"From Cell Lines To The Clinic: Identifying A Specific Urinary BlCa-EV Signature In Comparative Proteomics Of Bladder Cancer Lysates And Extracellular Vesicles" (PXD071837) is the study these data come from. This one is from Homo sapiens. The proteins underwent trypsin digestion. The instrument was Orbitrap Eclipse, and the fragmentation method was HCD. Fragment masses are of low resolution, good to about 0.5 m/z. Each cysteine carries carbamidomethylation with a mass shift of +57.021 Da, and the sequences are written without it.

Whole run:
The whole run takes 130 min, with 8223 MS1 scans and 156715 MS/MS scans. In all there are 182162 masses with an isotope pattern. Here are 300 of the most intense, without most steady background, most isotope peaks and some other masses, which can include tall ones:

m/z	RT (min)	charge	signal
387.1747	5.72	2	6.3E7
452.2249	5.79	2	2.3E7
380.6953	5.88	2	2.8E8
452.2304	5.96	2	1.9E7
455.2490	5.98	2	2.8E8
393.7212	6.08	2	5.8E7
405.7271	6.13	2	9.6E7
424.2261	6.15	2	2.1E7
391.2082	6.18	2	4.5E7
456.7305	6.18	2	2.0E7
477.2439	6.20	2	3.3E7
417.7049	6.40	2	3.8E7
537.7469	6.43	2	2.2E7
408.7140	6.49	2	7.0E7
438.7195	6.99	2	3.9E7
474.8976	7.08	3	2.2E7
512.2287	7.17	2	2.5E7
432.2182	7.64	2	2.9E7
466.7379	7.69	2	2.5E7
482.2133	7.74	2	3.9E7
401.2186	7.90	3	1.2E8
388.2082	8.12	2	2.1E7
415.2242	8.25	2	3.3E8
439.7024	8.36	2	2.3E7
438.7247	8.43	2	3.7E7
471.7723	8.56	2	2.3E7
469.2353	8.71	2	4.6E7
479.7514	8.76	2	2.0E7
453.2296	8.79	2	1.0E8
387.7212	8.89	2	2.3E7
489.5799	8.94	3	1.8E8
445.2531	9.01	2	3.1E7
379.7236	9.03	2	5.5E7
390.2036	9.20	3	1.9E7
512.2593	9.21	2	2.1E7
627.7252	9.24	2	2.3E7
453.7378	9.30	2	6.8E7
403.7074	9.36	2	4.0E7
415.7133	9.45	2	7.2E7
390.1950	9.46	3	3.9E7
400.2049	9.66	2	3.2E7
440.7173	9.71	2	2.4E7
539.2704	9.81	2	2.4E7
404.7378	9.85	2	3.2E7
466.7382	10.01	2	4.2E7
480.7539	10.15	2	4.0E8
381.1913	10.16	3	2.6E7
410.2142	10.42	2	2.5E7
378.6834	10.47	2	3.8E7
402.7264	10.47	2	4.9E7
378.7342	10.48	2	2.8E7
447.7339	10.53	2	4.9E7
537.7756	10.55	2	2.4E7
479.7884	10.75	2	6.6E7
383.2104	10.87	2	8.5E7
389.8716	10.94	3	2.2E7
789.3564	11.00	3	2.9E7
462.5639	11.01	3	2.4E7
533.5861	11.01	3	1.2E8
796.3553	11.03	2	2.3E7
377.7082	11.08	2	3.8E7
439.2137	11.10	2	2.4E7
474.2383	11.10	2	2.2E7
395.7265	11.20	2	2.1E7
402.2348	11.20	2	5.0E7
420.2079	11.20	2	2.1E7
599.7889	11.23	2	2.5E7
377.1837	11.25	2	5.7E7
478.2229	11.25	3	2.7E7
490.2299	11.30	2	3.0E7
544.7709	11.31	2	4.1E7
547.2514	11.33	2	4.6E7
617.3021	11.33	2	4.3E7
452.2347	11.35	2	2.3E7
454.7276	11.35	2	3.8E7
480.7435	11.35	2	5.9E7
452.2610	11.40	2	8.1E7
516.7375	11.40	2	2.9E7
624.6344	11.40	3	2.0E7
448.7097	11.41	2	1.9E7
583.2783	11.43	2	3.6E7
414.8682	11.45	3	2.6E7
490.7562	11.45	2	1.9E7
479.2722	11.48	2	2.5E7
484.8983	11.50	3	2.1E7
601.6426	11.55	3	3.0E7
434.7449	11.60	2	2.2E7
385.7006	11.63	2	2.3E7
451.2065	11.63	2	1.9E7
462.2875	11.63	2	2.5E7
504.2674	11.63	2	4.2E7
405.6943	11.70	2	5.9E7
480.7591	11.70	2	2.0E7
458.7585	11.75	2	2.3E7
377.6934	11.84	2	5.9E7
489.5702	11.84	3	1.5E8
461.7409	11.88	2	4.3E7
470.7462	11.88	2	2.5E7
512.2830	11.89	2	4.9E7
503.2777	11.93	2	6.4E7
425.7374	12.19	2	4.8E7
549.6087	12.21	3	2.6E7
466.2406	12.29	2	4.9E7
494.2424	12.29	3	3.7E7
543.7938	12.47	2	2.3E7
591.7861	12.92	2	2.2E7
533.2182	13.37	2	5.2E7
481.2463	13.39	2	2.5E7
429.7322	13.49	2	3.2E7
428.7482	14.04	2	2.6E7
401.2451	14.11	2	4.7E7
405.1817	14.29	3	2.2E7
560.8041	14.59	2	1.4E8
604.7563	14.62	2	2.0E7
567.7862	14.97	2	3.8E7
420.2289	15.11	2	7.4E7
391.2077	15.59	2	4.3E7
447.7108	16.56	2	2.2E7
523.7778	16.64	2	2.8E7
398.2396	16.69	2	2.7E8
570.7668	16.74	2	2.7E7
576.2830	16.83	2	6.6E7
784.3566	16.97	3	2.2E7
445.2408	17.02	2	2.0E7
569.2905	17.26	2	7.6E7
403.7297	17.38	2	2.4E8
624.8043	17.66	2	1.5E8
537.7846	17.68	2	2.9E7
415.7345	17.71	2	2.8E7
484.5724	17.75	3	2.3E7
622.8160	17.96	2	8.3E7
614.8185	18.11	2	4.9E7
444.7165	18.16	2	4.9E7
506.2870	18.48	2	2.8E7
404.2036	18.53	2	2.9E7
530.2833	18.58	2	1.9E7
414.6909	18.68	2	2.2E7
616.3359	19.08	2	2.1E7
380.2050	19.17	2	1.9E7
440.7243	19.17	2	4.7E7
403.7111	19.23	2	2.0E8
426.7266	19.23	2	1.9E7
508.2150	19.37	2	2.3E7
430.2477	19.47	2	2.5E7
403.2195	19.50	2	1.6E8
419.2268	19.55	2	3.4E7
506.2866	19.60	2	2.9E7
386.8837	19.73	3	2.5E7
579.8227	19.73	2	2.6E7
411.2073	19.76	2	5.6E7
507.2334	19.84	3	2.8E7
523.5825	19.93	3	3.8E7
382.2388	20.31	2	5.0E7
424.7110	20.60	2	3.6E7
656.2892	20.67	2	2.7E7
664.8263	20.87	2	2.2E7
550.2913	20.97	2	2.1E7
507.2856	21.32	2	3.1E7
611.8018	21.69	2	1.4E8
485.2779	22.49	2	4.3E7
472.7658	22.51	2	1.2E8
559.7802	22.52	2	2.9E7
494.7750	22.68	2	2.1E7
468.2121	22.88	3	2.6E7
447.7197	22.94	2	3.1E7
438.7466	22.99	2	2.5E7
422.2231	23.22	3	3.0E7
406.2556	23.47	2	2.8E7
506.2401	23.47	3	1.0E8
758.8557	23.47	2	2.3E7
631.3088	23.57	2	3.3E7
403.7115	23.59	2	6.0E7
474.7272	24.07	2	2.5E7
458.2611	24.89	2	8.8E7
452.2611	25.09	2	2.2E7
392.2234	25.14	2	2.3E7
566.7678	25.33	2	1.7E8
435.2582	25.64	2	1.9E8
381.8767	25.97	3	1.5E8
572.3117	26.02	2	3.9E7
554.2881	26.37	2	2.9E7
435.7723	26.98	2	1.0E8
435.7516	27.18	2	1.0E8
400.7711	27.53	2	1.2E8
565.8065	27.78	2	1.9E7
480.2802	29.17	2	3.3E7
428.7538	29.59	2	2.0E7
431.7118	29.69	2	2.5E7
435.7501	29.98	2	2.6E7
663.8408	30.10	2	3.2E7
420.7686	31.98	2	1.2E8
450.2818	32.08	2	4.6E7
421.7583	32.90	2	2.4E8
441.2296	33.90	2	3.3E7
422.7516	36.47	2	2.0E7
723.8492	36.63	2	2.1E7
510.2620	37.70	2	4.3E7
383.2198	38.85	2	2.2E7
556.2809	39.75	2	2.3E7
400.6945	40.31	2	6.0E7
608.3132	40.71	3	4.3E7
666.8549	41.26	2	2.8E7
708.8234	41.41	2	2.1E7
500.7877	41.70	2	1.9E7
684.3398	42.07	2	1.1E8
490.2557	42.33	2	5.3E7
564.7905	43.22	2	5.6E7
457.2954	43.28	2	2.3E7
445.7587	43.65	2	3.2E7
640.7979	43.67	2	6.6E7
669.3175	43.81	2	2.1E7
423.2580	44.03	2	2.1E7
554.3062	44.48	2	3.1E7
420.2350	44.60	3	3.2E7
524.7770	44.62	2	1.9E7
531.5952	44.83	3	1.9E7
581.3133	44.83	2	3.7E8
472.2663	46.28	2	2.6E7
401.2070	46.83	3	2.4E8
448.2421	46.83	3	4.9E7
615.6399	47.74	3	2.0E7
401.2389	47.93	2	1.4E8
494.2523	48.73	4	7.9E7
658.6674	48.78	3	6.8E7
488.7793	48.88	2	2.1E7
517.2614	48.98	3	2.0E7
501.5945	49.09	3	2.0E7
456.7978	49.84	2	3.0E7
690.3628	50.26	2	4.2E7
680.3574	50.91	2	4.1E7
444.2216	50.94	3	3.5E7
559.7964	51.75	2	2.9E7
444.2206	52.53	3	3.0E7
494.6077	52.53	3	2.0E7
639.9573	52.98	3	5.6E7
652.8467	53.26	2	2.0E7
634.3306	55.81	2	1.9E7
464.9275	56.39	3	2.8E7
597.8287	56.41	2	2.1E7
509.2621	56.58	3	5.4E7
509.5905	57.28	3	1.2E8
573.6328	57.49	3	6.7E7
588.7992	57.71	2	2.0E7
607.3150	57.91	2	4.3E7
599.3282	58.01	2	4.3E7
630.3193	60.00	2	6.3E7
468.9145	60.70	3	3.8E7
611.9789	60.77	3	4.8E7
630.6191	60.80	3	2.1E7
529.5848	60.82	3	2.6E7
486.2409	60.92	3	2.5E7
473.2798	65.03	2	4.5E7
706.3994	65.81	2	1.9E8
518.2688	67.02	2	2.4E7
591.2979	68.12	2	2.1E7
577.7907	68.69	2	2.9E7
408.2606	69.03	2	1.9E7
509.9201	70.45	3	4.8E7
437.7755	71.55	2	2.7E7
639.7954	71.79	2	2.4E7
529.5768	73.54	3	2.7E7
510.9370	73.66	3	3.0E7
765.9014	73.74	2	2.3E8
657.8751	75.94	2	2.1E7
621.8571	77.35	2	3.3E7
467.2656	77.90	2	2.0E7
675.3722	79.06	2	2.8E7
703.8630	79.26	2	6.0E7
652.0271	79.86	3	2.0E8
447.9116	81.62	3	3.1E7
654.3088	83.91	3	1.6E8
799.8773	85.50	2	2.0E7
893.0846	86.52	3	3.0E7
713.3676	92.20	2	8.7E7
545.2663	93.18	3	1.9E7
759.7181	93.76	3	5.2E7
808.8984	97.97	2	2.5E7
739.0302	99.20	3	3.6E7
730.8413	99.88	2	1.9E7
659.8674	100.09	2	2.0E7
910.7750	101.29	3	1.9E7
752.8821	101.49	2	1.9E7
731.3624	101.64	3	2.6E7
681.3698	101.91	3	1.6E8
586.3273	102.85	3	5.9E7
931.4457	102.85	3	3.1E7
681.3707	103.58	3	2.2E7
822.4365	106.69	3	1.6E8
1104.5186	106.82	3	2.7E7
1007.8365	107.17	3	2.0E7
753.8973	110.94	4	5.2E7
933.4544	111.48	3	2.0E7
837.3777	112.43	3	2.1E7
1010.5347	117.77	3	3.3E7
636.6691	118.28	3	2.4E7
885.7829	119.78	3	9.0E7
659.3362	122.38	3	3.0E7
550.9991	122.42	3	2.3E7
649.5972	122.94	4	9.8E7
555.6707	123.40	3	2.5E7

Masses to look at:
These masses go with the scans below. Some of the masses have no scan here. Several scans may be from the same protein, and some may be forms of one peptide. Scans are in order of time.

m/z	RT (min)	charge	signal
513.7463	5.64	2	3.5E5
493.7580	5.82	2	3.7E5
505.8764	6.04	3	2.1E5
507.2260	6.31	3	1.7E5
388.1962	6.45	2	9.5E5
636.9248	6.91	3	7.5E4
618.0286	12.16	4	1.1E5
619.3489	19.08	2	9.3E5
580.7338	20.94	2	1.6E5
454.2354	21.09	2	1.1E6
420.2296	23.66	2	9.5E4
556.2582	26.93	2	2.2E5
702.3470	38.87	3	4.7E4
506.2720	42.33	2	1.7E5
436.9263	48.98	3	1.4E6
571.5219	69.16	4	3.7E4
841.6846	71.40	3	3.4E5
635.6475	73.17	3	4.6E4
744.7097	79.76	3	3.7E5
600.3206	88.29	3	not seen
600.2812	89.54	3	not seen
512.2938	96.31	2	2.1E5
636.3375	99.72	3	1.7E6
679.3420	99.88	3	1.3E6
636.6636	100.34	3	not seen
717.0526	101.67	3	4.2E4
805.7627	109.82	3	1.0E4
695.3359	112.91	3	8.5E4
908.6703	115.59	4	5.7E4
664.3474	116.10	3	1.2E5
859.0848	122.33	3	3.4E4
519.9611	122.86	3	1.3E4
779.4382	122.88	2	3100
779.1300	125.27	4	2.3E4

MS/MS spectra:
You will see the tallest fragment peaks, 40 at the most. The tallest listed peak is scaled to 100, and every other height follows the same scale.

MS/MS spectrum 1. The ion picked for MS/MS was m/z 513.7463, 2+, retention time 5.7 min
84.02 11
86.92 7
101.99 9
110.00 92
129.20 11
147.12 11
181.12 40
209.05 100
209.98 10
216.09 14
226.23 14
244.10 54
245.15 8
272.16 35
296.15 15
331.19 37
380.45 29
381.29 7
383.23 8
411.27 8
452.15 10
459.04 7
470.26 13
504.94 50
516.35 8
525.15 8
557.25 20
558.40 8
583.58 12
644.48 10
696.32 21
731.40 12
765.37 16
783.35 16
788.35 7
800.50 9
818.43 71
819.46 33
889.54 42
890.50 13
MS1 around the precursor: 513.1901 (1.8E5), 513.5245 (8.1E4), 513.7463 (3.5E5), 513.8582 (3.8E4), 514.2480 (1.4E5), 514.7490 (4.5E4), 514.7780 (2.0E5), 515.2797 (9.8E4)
Interpretation: HASSSPESPK
P(correct): 0.99
Peak assignments: y(1)-H2O = 129.20; y(1) = 147.12; a(2) = 181.12; b(2) = 209.05; y(2)-H2O = 226.23; y(2) = 244.10; b(3) = 296.15; y(3) = 331.19; b(4) = 383.23; b(5)-H2O = 452.15; b(5) = 470.26; p-H2O(2+) = 504.94; y(5) = 557.25; y(5)+i = 558.40; y(6) = 644.48; b(7) = 696.32; y(7) = 731.40; b(8)-H2O = 765.37; b(8) = 783.35; y(8) = 818.43; y(8)+i = 819.46; y(9) = 889.54; y(9)+i = 890.50

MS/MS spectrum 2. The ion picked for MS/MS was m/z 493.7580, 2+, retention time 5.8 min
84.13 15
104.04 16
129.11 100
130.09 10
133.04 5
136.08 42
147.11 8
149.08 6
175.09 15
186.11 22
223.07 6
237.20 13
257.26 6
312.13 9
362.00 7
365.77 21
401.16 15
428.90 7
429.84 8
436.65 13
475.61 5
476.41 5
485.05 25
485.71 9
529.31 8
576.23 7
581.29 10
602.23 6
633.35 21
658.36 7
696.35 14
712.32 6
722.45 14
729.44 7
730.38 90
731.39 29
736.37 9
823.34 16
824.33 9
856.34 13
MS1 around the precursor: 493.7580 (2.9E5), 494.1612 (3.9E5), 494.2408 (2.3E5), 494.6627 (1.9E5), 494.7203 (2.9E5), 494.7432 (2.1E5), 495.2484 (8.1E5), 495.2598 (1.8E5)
Interpretation: AGKPPCGATK
P(correct): 0.90
Peak assignments: b(2) = 129.11; y(1) = 147.11; b(3) = 257.26; y(7)(2+) = 365.77; y(8)(2+) = 429.84; p-H2O(2+) = 485.05; y(6) = 633.35; y(7)-H2O = 712.32; b(8)-NH3 = 722.45; y(7) = 730.38; y(7)+i = 731.39; b(9)-NH3 = 823.34; b(9)-NH3+i = 824.33

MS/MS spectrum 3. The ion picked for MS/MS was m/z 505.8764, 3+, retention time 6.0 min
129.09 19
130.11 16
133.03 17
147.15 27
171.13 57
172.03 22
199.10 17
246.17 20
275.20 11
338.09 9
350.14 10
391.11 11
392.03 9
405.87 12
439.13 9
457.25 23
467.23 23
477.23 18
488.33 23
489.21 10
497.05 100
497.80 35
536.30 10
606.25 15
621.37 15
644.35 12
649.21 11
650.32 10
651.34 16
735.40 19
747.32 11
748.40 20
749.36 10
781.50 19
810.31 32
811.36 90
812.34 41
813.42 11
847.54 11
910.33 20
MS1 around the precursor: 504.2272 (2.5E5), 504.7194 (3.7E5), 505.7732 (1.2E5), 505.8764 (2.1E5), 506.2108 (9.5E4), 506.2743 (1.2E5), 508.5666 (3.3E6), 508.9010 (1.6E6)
Interpretation: NHAGSPGCEESDAGK
P(correct): 0.99
Peak assignments: y(1)-H2O = 129.09; y(1) = 147.15; y(3) = 275.20; b(8)(2+) = 391.11; b(5) = 467.23; y(5) = 477.23; a(6) = 536.30; y(6) = 606.25; b(12)(2+) or b(7) = 621.37; y(7) = 735.40; b(9) = 910.33

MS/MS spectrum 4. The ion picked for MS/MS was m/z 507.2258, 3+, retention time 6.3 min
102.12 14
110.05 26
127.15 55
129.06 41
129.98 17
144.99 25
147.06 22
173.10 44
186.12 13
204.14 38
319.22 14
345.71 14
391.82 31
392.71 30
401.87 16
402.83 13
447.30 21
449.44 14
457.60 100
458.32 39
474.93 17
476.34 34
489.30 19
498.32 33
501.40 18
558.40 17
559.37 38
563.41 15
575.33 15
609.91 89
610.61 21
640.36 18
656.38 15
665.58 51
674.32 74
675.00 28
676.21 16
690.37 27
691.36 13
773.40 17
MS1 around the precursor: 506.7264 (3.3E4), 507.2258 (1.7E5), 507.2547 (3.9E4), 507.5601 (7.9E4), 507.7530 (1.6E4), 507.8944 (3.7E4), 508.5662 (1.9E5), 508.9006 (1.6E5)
Interpretation: GDETDRGVDQQDGK
P(correct): 0.99
Peak assignments: y(1)-H2O = 129.06; y(1) = 147.06; b(2) = 173.10; y(2)-H2O = 186.12; y(2) = 204.14; y(3) = 319.22; y(6)(2+) = 345.71; y(4) = 447.30; p-H2O(3+) = 501.40; y(10)(2+) = 559.37; y(5) = 575.33; y(11)(2+) = 609.91; b(6)-H2O = 656.38; b(6) or y(12)(2+) = 674.32; y(6) = 690.37; y(6)+i = 691.36

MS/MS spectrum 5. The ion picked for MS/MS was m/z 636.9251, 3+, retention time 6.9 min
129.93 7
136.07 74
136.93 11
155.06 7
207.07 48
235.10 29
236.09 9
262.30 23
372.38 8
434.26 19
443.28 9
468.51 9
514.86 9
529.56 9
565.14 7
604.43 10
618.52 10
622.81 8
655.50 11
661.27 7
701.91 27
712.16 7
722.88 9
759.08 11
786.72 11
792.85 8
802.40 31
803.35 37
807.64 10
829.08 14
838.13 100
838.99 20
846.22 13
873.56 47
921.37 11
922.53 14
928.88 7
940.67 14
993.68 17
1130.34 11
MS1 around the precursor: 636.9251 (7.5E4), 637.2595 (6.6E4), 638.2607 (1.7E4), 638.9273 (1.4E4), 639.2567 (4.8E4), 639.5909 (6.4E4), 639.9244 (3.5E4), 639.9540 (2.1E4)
Interpretation: YAASNTGDHADEQDGDSR
P(correct): 0.99
Peak assignments: immonium Y = 136.07; a(2) = 207.07; b(2) = 235.10; y(2) = 262.30; y(4) = 434.26; y(13)(3+) = 468.51; y(10)(2+) = 565.14; y(11)(2+) = 622.81; y(13)(2+) = 701.91; y(14)(2+) = 759.08; y(15)(2+) = 802.40; y(16)-H2O(2+) = 829.08; y(16)(2+) = 838.13; y(17)(2+) = 873.56; y(8) = 921.37

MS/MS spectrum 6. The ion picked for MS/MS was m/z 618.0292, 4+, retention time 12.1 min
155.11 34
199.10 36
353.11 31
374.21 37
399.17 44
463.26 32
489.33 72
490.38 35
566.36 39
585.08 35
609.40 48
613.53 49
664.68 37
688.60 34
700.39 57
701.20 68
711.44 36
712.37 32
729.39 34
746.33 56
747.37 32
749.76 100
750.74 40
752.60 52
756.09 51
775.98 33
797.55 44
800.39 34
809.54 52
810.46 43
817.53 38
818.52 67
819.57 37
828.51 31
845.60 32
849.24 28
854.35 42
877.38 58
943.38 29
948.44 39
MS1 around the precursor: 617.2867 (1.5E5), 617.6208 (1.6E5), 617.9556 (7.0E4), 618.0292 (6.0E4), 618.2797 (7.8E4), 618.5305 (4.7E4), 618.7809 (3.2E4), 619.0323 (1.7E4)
Interpretation: QGNRDENQSINHQMAQEDAQR
P(correct): 0.90
Peak assignments: y(3) = 374.21; y(4) = 489.33; p-H2O(4+) = 613.53; y(11)(2+) = 664.68; b(6) = 700.39; y(6) = 746.33; y(6)+i = 747.37; y(7) = 817.53; y(14)(2+) = 828.51; y(8) = 948.44

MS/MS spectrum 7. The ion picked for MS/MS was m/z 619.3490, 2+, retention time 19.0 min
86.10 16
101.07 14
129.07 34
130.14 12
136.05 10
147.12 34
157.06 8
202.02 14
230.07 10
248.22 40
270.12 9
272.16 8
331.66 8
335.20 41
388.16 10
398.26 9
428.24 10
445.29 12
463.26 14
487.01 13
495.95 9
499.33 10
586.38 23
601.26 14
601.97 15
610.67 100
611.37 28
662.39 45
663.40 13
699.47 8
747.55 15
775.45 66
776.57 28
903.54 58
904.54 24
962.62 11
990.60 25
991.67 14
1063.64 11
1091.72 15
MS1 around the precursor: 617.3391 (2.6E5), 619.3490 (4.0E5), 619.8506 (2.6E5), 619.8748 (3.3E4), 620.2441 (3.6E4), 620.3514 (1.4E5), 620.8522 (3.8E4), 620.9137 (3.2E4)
Interpretation: RIQTYLQSTK
P(correct): 0.99
Peak assignments: immonium L/I = 86.10; a(1) = 129.07; immonium Y = 136.05; y(1) = 147.12; y(2) = 248.22; b(2) = 270.12; b(5)(2+) = 331.66; y(3) = 335.20; b(3) = 398.26; y(4)-H2O = 445.29; y(4) = 463.26; b(8)(2+) = 495.95; b(4) = 499.33; p-H2O(2+) = 610.67; b(5) = 662.39; b(5)+i = 663.40; b(6) = 775.45; b(6)+i = 776.57; b(7) = 903.54; b(7)+i = 904.54; a(8) = 962.62; b(8) = 990.60; b(8)+i = 991.67; y(9)-H2O or a(9) = 1063.64; b(9) = 1091.72

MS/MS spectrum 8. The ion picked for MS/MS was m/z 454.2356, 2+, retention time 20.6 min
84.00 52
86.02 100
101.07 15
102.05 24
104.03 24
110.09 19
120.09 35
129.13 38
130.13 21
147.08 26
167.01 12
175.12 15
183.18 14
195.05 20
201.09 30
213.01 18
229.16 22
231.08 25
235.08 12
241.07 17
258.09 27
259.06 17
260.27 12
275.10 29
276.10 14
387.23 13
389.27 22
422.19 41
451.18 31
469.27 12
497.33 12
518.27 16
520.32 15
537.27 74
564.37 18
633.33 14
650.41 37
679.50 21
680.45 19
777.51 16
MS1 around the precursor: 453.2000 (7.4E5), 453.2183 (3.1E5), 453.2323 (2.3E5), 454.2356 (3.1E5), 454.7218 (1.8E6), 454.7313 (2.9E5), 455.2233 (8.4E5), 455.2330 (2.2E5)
Interpretation: QQNFDKK
P(correct): 0.65
Alternative assignments: KMEELEK isolated at M+1 0.10; other 0.25
Different peptides fit this precursor.
Peak assignments (first sequence): a(1) = 101.07; immonium F = 120.09; y(1)-H2O = 129.13; y(1) = 147.08; a(2) = 229.16; y(2)-NH3 = 258.09; y(2) = 275.10; b(4) = 518.27; y(4)-NH3 = 520.32; y(4) = 537.27; b(5) = 633.33

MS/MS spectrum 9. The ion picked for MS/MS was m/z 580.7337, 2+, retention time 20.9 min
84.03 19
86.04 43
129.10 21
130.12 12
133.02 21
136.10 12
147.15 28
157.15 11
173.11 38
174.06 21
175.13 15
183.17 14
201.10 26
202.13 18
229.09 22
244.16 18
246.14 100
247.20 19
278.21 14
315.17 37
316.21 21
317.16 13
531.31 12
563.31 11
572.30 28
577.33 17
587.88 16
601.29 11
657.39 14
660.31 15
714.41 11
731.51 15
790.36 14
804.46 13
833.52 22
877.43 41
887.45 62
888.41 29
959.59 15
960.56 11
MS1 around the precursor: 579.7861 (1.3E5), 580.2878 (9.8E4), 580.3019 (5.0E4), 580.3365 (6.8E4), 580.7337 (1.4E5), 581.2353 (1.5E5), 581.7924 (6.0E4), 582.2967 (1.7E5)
Interpretation: CLDDDTYMK
P(correct): 0.99
Peak assignments: immonium L/I = 86.04; y(1)-H2O = 129.10; a(1) = 133.02; immonium Y = 136.10; y(1) = 147.15; a(2) = 246.14; y(2) = 278.21; b(5)-H2O = 601.29; y(5) = 657.39; y(7) = 887.45; y(7)+i = 888.41

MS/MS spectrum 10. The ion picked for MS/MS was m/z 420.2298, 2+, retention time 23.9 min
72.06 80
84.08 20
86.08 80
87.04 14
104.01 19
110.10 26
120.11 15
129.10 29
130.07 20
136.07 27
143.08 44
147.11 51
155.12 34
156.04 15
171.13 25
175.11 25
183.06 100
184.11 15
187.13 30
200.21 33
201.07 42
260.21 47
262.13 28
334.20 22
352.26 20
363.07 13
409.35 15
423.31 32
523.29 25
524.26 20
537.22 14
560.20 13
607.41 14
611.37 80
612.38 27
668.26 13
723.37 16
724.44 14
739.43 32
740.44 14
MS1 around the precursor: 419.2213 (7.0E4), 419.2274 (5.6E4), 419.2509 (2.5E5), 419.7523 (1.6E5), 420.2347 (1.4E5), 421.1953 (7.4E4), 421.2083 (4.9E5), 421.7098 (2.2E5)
Interpretation: no peptide assigned

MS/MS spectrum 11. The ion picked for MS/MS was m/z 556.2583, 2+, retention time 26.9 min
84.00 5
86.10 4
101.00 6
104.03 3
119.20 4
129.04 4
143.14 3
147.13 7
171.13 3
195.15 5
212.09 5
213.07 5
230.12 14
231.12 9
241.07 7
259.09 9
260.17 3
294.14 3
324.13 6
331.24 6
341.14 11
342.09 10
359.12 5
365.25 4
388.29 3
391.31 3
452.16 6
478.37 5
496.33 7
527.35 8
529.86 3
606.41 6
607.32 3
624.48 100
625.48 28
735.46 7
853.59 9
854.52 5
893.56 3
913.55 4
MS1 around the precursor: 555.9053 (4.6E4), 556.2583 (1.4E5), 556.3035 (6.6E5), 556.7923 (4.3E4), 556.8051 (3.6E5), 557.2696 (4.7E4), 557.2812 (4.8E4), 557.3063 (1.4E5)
Interpretation: MSTANTDPFK
P(correct): 0.90
Peak assignments: y(1)-H2O = 129.04; y(1) = 147.13; y(2) = 294.14; b(6) = 606.41; y(8) = 893.56

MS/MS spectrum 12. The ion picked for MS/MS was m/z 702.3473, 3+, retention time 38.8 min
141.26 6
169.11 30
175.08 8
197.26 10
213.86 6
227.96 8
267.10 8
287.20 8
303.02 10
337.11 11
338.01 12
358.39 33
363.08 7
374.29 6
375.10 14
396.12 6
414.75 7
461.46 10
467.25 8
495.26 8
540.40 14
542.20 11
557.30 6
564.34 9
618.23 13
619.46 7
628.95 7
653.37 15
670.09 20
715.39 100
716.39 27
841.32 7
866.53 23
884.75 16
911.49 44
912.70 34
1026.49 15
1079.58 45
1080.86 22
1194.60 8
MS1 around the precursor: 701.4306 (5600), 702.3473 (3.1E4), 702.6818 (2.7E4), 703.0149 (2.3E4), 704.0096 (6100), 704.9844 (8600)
Interpretation: SSGAAPAPASASAPAPVPGGEAER
P(correct): 0.90
Peak assignments: y(1) or b(2) = 175.08; y(2)-NH3 = 287.20; b(4) = 303.02; y(7)(2+) = 358.39; b(5) = 374.29; y(3) = 375.10; y(11)(2+) = 540.40; b(7) = 542.20; y(6) = 618.23; y(7) = 715.39; y(7)+i = 716.39; y(19)(2+) = 866.53; y(9) = 911.49; b(13) = 1026.49; y(11) = 1079.58; b(15) = 1194.60

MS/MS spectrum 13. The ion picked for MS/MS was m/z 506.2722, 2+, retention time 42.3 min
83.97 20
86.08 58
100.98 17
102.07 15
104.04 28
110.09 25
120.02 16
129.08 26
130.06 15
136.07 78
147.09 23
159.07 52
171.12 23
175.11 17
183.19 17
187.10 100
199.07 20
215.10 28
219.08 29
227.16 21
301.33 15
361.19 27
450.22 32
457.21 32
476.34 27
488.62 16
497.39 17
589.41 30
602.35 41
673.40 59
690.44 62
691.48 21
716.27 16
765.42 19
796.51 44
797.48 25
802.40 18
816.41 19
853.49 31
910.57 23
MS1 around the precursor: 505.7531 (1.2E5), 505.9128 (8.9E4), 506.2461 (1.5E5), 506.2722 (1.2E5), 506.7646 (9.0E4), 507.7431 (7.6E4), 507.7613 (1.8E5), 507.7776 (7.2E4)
Interpretation: TGYTLESLK
P(correct): 0.99
Peak assignments: immonium L/I = 86.08; y(1)-H2O = 129.08; immonium Y = 136.07; y(1) = 147.09; b(2) = 159.07; y(4) = 476.34; p-H2O(2+) = 497.39; y(5) = 589.41; y(6)-NH3 = 673.40; y(6) = 690.44; y(6)+i = 691.48; y(7) = 853.49; y(8) = 910.57

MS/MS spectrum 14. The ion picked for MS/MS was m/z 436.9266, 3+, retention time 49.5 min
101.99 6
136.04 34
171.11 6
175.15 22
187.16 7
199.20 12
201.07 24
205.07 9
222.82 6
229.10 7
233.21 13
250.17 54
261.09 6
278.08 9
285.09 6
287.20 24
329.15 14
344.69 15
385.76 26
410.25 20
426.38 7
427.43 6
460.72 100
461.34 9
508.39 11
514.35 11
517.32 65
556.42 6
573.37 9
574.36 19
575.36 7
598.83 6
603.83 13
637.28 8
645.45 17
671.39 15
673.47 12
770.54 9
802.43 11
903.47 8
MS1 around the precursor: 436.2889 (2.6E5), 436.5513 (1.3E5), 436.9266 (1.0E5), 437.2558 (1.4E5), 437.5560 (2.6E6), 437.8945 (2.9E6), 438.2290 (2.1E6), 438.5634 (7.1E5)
Interpretation: SSTLILPHATLR
P(correct): 0.40
Alternative assignments: other 0.60
Peak assignments: y(1) or b(2) = 175.15; y(8)(2+) or b(9)(2+) = 460.72; y(9)-H2O(2+) = 508.39; y(9)(2+) = 517.32

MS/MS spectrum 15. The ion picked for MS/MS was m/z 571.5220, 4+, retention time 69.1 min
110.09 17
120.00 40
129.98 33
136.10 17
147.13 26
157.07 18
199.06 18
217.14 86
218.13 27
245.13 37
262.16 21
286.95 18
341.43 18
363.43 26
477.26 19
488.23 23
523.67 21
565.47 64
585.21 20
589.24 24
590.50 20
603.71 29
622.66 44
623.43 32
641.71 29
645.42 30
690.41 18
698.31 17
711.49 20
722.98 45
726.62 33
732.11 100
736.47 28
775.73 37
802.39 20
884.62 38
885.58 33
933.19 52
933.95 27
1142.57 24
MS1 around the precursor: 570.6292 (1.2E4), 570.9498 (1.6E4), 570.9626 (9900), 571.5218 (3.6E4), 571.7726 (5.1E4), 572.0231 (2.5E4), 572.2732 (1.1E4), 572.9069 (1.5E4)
Interpretation: PFSSPSMSPSHGMNIHNLASGK
P(correct): 0.99
Peak assignments: immonium H = 110.09; immonium F = 120.00; y(1) = 147.13; a(2) = 217.14; b(2) = 245.13; y(9)(2+) = 477.26; a(5) or y(14)(3+) = 488.23; b(6)-H2O = 585.21; y(6) = 589.24; y(18)(3+) = 622.66; b(18)(3+) = 641.71; b(14)(2+) = 722.98; y(7) = 726.62; y(14)(2+) = 732.11; y(15)(2+) = 775.73; y(17)(2+) = 884.62; y(18)(2+) = 933.19; b(11) = 1142.57

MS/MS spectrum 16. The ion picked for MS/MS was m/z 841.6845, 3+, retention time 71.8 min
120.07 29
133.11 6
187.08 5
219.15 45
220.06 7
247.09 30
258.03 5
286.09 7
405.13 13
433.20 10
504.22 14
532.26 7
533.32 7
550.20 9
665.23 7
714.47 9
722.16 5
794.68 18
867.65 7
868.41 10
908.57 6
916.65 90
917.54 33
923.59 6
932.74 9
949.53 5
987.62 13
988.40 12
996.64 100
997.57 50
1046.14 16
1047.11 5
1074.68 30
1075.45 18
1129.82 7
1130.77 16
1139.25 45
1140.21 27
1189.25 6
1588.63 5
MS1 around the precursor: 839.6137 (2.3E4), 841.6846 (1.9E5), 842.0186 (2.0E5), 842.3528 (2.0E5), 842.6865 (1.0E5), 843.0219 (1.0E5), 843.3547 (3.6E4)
Interpretation: FVEGVCPFCGYEEARGDQCDK
P(correct): 0.99
Peak assignments: immonium F = 120.07; a(2) = 219.15; b(2) = 247.09; y(3)-NH3 or a(4) = 405.13; b(4) = 433.20; a(5) = 504.22; y(4) = 550.20; y(5) = 665.23; y(12)(2+) or b(12)-H2O(2+) = 714.47; y(6) = 722.16; y(13)(2+) = 794.68; y(14)(2+) = 867.65; y(15)(2+) = 916.65; y(8) = 949.53; b(17)(2+) = 987.62; y(16)(2+) = 996.64; y(17)(2+) = 1046.14; y(18)(2+) = 1074.68; y(19)-H2O(2+) = 1129.82; y(19)(2+) = 1139.25

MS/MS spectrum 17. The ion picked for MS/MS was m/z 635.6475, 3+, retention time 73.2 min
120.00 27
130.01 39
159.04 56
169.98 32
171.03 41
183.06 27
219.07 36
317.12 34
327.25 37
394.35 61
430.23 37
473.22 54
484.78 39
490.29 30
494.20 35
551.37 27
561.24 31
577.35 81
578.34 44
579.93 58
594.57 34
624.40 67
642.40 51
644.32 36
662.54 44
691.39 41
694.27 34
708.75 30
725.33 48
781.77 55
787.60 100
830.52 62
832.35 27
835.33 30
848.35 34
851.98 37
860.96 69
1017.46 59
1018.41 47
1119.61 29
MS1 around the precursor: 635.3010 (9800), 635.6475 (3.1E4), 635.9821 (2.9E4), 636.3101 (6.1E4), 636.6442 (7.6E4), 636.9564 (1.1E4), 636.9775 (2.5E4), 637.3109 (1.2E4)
Interpretation: DMQNNREETPLFLAAR
P(correct): 0.90
Peak assignments: immonium F = 120.00; a(2) = 219.07; y(3) = 317.12; y(7)(2+) = 394.35; y(4) = 430.23; y(12)(3+) = 473.22; y(5) = 577.35; y(12)(2+) = 708.75; y(7) = 787.60; b(8) or y(9) = 1017.46

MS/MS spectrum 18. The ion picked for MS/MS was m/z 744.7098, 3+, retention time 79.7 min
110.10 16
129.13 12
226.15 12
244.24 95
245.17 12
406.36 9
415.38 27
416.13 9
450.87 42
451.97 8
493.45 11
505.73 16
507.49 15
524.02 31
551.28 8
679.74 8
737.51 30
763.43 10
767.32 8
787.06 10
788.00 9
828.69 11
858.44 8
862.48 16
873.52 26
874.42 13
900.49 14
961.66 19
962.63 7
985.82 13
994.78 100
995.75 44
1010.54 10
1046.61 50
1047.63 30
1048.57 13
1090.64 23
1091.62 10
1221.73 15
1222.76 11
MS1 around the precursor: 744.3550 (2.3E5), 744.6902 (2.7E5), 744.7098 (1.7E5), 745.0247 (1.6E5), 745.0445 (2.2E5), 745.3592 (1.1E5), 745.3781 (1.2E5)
Interpretation: QPM(ox)NAASGAAMSLAGAEKNGLVK
P(correct): 0.65
Alternative assignments: QPMNAASGAAM(ox)SLAGAEKNGLVK 0.20
The site of the modification is ambiguous.
Peak assignments (first sequence): y(1)-H2O = 129.13; b(2) = 226.15; b(4)(2+) = 244.24; y(4) = 416.13; b(11)(2+) = 524.02; y(8) = 858.44; y(19)(2+) = 873.52; b(11) = 1046.61; b(11)+i = 1047.63

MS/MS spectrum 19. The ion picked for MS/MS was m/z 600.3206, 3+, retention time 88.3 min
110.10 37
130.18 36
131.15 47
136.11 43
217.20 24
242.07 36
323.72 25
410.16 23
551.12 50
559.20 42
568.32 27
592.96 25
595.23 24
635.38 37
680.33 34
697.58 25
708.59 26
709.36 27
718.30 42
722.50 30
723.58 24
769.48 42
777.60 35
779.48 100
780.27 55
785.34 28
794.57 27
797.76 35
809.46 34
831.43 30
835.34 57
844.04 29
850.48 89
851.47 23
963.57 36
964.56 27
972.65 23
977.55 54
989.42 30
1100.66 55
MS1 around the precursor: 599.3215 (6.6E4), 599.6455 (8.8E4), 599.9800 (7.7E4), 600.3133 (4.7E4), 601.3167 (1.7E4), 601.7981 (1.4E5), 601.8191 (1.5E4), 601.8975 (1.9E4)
Interpretation: LQNETLHLAVNYIDR
P(correct): 0.99
Peak assignments: immonium H = 110.10; immonium Y = 136.11; b(2) = 242.07; b(7)-H2O(2+) or b(7)-NH3(2+) = 410.16; y(9)(2+) = 551.12; b(5)-H2O = 568.32; y(5) = 680.33; y(12)(2+) = 722.50; y(6) = 779.48; y(7) = 850.48; y(7)+i = 851.47; y(8) = 963.57; y(8)+i = 964.56; y(9) = 1100.66

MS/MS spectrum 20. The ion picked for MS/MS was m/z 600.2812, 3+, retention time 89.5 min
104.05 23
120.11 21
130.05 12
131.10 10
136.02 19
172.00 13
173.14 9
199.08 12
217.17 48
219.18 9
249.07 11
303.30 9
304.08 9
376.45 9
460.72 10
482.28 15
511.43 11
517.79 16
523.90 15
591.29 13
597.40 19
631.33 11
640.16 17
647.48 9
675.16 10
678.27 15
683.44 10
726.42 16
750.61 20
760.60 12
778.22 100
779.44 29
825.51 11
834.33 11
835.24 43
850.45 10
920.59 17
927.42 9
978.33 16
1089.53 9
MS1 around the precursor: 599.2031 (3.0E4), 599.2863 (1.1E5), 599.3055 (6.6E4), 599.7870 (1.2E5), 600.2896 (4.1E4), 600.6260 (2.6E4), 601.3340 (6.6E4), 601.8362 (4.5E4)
Interpretation: M(ox)AAVATCGSVAASTGSAVAT
P(correct): 0.65
Alternative assignments: other 0.35
Peak assignments: y(1) = 120.11; b(2) = 219.18; b(13)(2+) = 597.40; y(8)-H2O = 675.16; b(8) = 778.22; y(10) = 835.24

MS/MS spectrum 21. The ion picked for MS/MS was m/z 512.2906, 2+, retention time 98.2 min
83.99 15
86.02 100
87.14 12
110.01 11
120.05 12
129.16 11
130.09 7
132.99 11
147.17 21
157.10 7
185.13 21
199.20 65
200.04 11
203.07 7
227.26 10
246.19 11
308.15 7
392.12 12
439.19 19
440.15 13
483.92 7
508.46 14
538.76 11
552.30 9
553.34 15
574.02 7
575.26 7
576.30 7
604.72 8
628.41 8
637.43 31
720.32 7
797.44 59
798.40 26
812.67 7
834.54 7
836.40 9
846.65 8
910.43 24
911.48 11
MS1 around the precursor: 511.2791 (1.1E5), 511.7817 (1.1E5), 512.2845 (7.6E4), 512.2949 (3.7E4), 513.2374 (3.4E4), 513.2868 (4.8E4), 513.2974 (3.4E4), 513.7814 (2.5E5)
Interpretation: LLCFMIVK
P(correct): 0.99
Peak assignments: immonium F = 120.05; y(1)-H2O = 129.16; y(1) = 147.17; a(2) = 199.20; b(2) = 227.26; y(2) = 246.19; y(5) = 637.43; y(6) = 797.44; y(6)+i = 798.40; y(7) = 910.43; y(7)+i = 911.48

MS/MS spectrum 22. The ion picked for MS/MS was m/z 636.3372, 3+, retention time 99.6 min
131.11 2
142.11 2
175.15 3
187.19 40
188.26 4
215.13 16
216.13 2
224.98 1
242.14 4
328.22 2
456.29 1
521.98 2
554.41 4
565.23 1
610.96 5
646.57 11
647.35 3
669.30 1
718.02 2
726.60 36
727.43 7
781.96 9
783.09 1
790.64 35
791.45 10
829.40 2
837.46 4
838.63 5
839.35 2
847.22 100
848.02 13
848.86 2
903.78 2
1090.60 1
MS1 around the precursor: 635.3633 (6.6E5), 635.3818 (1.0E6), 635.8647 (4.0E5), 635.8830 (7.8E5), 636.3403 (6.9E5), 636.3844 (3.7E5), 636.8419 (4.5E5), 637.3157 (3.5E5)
Interpretation: TILQCALNRPAFFAER
P(correct): 0.99
Peak assignments: y(1) = 175.15; a(2) = 187.19; b(2) = 215.13; b(3) = 328.22; b(4) = 456.29; y(9)(2+) = 554.41; y(11)(2+) = 646.57; y(12)(2+) = 726.60; y(13)(2+) = 790.64; y(7) = 837.46; y(14)(2+) = 847.22

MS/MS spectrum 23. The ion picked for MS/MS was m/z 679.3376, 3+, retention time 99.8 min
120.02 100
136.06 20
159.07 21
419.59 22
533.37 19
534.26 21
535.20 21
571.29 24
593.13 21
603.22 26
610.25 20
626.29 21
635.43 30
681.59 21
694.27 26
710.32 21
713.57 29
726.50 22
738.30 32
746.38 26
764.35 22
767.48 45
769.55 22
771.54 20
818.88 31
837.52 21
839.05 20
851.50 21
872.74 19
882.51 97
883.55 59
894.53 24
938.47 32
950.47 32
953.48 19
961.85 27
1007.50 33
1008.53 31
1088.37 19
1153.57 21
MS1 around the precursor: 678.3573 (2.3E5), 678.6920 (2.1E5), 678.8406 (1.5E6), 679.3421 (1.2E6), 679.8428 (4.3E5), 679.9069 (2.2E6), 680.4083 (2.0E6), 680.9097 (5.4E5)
Interpretation: IPDHLTSGEGFDSFSSLVK
P(correct): 0.90
Peak assignments: immonium F = 120.02; y(5) = 533.37; y(16)(3+) = 571.29; b(12)-H2O(2+) = 626.29; b(12)(2+) = 635.43; b(7)-H2O = 746.38; b(7) = 764.35; y(7) = 767.48; y(8) = 882.51; y(8)+i = 883.55; b(9) = 950.47; y(18)(2+) = 961.85; b(10) = 1007.50

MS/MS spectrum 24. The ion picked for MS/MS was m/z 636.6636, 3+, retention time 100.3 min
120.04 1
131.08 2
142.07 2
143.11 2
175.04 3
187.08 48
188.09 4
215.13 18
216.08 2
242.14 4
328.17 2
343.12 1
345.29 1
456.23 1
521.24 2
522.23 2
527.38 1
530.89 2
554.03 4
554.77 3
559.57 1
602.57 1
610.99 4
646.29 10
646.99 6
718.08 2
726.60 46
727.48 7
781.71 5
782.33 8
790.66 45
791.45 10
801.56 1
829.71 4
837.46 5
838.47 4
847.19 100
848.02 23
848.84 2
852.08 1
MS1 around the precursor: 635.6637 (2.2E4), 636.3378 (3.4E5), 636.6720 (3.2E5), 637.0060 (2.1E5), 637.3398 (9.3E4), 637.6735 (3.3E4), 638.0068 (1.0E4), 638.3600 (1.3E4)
Relative to scan 22, this peptide measures about 0.98 Da heavier. Recurring here: that scan's b(3), y(1), y(7), y(9)(2+), y(11)(2+), y(12)(2+), y(13)(2+) and y(14)(2+).
Interpretation: TILQCALN(deam)RPAFFAER
P(correct): 0.75
Alternative assignments: TILQ(deam)CALNRPAFFAER 0.10; other 0.15
The site of the modification is ambiguous.
Peak assignments (first sequence): y(1) = 175.04; a(2) = 187.08; b(2) = 215.13; b(3) = 328.17; y(9)(2+) = 554.77; y(11)(2+) = 646.99; y(12)(2+) = 726.60; y(13)(2+) = 790.66; y(7) = 837.46; y(14)(2+) = 847.19

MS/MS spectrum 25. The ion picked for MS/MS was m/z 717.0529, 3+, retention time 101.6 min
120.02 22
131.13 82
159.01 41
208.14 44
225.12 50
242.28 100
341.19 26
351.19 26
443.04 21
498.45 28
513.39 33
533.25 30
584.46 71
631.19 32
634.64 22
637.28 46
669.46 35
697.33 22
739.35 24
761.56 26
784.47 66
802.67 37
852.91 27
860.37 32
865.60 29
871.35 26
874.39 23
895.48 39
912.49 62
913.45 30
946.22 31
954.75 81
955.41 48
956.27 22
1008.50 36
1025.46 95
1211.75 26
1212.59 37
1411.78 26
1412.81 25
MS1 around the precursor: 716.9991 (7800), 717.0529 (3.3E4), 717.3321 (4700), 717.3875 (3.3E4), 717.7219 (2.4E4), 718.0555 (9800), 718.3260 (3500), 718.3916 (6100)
Interpretation: LQPASLQSLWLQDTQVHGK
P(correct): 0.90
Peak assignments: immonium W = 159.01; b(2) = 242.28; y(3) = 341.19; y(9)(2+) = 513.39; y(6) = 669.46; y(12)-H2O(2+) = 697.33; y(13)-H2O(2+) = 761.56; y(7) = 784.47; y(8)-NH3 = 895.48; y(8) = 912.49; y(8)+i = 913.45; y(17)(2+) = 954.75; y(9) = 1025.46; y(10) = 1211.75; y(12) = 1411.78; y(12)+i = 1412.81

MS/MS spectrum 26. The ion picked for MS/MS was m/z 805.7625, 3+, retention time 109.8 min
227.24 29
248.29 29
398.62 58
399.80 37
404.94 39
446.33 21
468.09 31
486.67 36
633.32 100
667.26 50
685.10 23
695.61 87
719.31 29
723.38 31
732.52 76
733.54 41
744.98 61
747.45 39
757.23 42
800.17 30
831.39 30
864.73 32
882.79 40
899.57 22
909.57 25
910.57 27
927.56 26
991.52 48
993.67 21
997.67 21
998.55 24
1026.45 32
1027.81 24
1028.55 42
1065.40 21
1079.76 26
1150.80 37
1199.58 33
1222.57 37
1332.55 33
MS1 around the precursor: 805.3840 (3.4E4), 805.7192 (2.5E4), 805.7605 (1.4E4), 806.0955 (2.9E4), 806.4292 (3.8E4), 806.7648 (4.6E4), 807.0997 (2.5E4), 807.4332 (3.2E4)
Interpretation: GRAEVLISTVGPEDCVVPFLTR
P(correct): 0.90
Peak assignments: b(5)-H2O(2+) = 248.29; y(5) = 633.32; y(11)(2+) = 667.26; y(12)(2+) = 695.61; y(6) = 732.52; y(6)+i = 733.54; y(13)(2+) = 744.98; y(7) = 831.39; b(9)-H2O = 909.57; b(9) = 927.56; y(8) = 991.52; a(10) = 998.55; b(10) = 1026.45; y(11) = 1332.55

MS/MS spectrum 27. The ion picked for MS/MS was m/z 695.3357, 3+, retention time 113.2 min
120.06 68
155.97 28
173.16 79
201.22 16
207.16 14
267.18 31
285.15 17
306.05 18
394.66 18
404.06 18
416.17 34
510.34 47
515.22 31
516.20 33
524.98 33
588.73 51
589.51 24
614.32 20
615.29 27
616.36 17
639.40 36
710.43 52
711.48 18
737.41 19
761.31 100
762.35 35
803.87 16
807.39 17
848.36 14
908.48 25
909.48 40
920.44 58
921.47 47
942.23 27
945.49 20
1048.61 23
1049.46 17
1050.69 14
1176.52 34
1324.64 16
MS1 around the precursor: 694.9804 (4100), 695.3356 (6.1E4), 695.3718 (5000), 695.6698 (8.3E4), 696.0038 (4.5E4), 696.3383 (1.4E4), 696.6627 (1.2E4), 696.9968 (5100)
Interpretation: SLDADHAPLQQFFVVMEH
P(correct): 0.99
Peak assignments: immonium F = 120.06; y(1) = 155.97; a(2) = 173.16; b(2) = 201.22; y(2) = 285.15; b(8)(2+) = 404.06; y(3) = 416.17; y(4) = 515.22; b(10)(2+) = 524.98; b(11)(2+) = 588.73; y(5) = 614.32; y(10)(2+) or b(6) = 639.40; b(7) = 710.43; b(7)+i = 711.48; y(6) = 761.31; y(6)+i = 762.35; b(8) = 807.39; y(7) = 908.48; b(9) = 920.44; y(16)(2+) = 942.23; b(10) = 1048.61; b(10)+i = 1049.46; b(11) = 1176.52

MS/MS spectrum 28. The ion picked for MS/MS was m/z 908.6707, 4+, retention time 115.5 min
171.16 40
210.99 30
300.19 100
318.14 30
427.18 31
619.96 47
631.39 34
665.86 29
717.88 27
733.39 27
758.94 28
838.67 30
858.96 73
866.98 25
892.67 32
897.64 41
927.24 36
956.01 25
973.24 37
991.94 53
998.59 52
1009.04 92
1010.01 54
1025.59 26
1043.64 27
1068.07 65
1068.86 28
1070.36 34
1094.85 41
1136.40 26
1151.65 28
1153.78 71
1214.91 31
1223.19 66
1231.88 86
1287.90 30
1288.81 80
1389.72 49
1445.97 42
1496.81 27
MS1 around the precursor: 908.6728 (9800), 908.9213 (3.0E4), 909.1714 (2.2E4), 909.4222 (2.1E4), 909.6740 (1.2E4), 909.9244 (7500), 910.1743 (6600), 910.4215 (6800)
Interpretation: IGEMPLTDSILCDGLTDAFHN(deam)CHMGITAENVAK
P(correct): 0.50
Alternative assignments: IGEMPLTDSILCDGLTDAFHNCHMGITAEN(deam)VAK 0.15; other 0.35
The site of the modification is ambiguous.
Peak assignments (first sequence): b(2) = 171.16; b(3) = 300.19; y(6) = 631.39; y(12)(2+) or b(12)(2+) = 665.86; b(16)(2+) = 858.96; y(18)(2+) = 1009.04; b(19)(2+) = 1025.59; y(29)(3+) or b(29)(3+) = 1068.07; y(21)(2+) or b(21)(2+) = 1151.65; y(22)(2+) or b(22)(2+) = 1231.88; y(23)(2+) = 1287.90; y(26)(2+) = 1445.97

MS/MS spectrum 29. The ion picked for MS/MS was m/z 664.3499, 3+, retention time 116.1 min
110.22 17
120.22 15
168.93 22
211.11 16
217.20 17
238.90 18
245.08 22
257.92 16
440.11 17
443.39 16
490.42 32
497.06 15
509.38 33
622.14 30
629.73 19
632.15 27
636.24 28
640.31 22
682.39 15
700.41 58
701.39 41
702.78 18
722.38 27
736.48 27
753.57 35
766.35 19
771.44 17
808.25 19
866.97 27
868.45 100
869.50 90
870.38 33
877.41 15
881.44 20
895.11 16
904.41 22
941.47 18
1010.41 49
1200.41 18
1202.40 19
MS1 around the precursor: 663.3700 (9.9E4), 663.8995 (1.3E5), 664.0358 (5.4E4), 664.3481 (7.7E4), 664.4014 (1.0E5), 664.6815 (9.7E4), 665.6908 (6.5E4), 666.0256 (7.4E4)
Interpretation: EDPANILQELPAPLLDDK
P(correct): 0.99
Peak assignments: b(2) = 245.08; y(4) = 490.42; b(6) = 640.31; y(6)-H2O = 682.39; y(6) = 700.41; y(7) = 771.44; b(15)(2+) = 808.25; y(8) = 868.45; b(8) = 881.44; b(9) = 1010.41

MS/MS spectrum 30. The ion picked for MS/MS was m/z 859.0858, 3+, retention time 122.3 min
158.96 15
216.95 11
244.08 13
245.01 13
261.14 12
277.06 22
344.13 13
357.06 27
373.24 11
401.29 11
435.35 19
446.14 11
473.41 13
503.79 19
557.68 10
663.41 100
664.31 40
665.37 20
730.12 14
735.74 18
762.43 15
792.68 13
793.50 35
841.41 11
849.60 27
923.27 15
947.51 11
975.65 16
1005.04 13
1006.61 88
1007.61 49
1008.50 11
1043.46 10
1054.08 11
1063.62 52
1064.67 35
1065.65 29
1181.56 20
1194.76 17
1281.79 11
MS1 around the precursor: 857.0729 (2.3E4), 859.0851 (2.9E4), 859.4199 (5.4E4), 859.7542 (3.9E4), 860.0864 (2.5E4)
Interpretation: LYASPMDGTSSALSMGPFVPFIMR
P(correct): 0.90
Peak assignments: b(2) = 277.06; y(3)-H2O = 401.29; b(4) = 435.35; y(8)(2+) = 503.79; y(5) = 663.41; y(5)+i = 664.31; y(6) = 762.43; y(8) = 1006.61; y(8)+i = 1007.61; y(9) = 1063.62; y(9)+i = 1064.67; b(12) = 1181.56; y(10) = 1194.76; y(11) = 1281.79

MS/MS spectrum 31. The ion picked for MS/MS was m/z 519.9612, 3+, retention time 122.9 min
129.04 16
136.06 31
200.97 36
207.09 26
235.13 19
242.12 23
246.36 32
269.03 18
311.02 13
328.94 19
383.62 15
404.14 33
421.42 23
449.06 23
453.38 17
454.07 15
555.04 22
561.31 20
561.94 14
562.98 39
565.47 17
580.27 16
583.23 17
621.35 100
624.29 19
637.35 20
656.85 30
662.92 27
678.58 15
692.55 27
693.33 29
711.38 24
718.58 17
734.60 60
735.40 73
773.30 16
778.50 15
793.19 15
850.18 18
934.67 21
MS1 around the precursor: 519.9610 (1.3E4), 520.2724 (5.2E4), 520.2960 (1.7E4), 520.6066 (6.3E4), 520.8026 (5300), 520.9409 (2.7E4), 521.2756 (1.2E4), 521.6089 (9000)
Interpretation: SPVVLQSILSLMDR
P(correct): 0.90
Peak assignments: b(8)-H2O(2+) or y(3)-NH3 = 404.14; y(3) = 421.42; y(5) = 621.35; b(6) = 624.29; b(13)(2+) = 692.55; b(7) = 711.38; y(6) = 734.60; y(8) = 934.67

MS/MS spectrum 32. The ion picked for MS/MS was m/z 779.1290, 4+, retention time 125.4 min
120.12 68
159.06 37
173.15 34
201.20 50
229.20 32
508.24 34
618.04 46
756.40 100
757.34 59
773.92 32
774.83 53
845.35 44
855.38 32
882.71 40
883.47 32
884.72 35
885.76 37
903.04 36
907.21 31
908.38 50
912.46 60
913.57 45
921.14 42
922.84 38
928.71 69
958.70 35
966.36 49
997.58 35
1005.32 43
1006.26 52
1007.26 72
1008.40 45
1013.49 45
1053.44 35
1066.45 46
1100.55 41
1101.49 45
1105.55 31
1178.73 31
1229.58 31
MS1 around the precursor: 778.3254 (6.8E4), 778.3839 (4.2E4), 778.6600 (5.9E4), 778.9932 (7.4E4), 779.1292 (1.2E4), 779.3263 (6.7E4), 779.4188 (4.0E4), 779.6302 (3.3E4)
Interpretation: unknown

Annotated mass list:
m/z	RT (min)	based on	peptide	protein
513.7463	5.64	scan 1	HASSSPESPK	SRRM2
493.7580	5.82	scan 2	AGKPPCGATK	RTF2
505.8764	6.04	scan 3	NHAGSPGCEESDAGK	CASP2
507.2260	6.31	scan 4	GDETDRGVDQQDGK	CASP2
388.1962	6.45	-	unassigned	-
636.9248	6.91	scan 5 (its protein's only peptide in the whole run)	YAASNTGDHADEQDGDSR	NPRL3 (rests on one peptide)
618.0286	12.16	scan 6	QGNRDENQSINHQMAQEDAQR	ANXA7
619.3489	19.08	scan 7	RIQTYLQSTK	CMPK1
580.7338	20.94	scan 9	CLDDDTYMK	ARHGAP18
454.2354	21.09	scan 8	QQNFDKK (uncertain)	LRIF1, if the peptide is right
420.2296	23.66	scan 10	unassigned	-
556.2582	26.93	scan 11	MSTANTDPFK	TUBGCP2
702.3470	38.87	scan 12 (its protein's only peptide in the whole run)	SSGAAPAPASASAPAPVPGGEAER	SPAST (rests on one peptide)
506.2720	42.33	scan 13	TGYTLESLK	CCNA2
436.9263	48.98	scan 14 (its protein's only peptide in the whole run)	SSTLILPHATLR (only a guess)	TRAV26-1, if the peptide is right (rests on one peptide)
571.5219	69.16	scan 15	PFSSPSMSPSHGMNIHNLASGK	RANBP9
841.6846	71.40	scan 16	FVEGVCPFCGYEEARGDQCDK	MARS1
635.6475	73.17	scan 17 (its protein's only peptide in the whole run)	DMQNNREETPLFLAAR	NOTCH1 (rests on one peptide)
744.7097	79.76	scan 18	QPM(ox)NAASGAAMSLAGAEKNGLVK (site uncertain)	SLC3A2
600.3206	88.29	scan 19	LQNETLHLAVNYIDR	CCNA2
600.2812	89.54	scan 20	M(ox)AAVATCGSVAASTGSAVAT (uncertain)	ELP4, if the peptide is right
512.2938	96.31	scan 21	LLCFMIVK	WASHC5
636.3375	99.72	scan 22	TILQCALNRPAFFAER	ANXA7
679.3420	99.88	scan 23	IPDHLTSGEGFDSFSSLVK	LRIF1
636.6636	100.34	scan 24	TILQCALN(deam)RPAFFAER (site uncertain)	ANXA7
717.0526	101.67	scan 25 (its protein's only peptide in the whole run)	LQPASLQSLWLQDTQVHGK	NEIL2 (rests on one peptide)
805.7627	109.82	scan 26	GRAEVLISTVGPEDCVVPFLTR	MARS1
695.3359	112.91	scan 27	SLDADHAPLQQFFVVMEH	RUFY1
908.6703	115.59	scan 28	IGEMPLTDSILCDGLTDAFHN(deam)CHMGITAENVAK (uncertain)	ACAT2, if the peptide is right
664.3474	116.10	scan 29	EDPANILQELPAPLLDDK	ELP4
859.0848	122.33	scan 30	LYASPMDGTSSALSMGPFVPFIMR	THADA
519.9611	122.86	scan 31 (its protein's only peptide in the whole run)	SPVVLQSILSLMDR	FAM118A (rests on one peptide)
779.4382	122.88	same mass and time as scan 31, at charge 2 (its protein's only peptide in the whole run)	SPVVLQSILSLMDR	FAM118A (rests on one peptide)
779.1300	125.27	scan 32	unassigned	-

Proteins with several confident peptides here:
- Scans 3 and 4: 2 peptides of Caspase-2 (CASP2, P42575). These scans cover residues 322-350 of its 452 residues.
- Scans 6, 22 and 24: 2 peptides of Annexin A7 (ANXA7, P20073). These scans cover residues 328-348 and 409-424 of its 488 residues.
- Scans 13 and 19: 2 peptides of Cyclin-A2 (CCNA2, P20248). These scans cover residues 227-241 and 380-388 of its 432 residues.
- Scans 16 and 26: 2 peptides of Methionine--tRNA ligase, cytoplasmic (MARS1, P56192). These scans cover residues 24-45 and 400-420 of its 900 residues.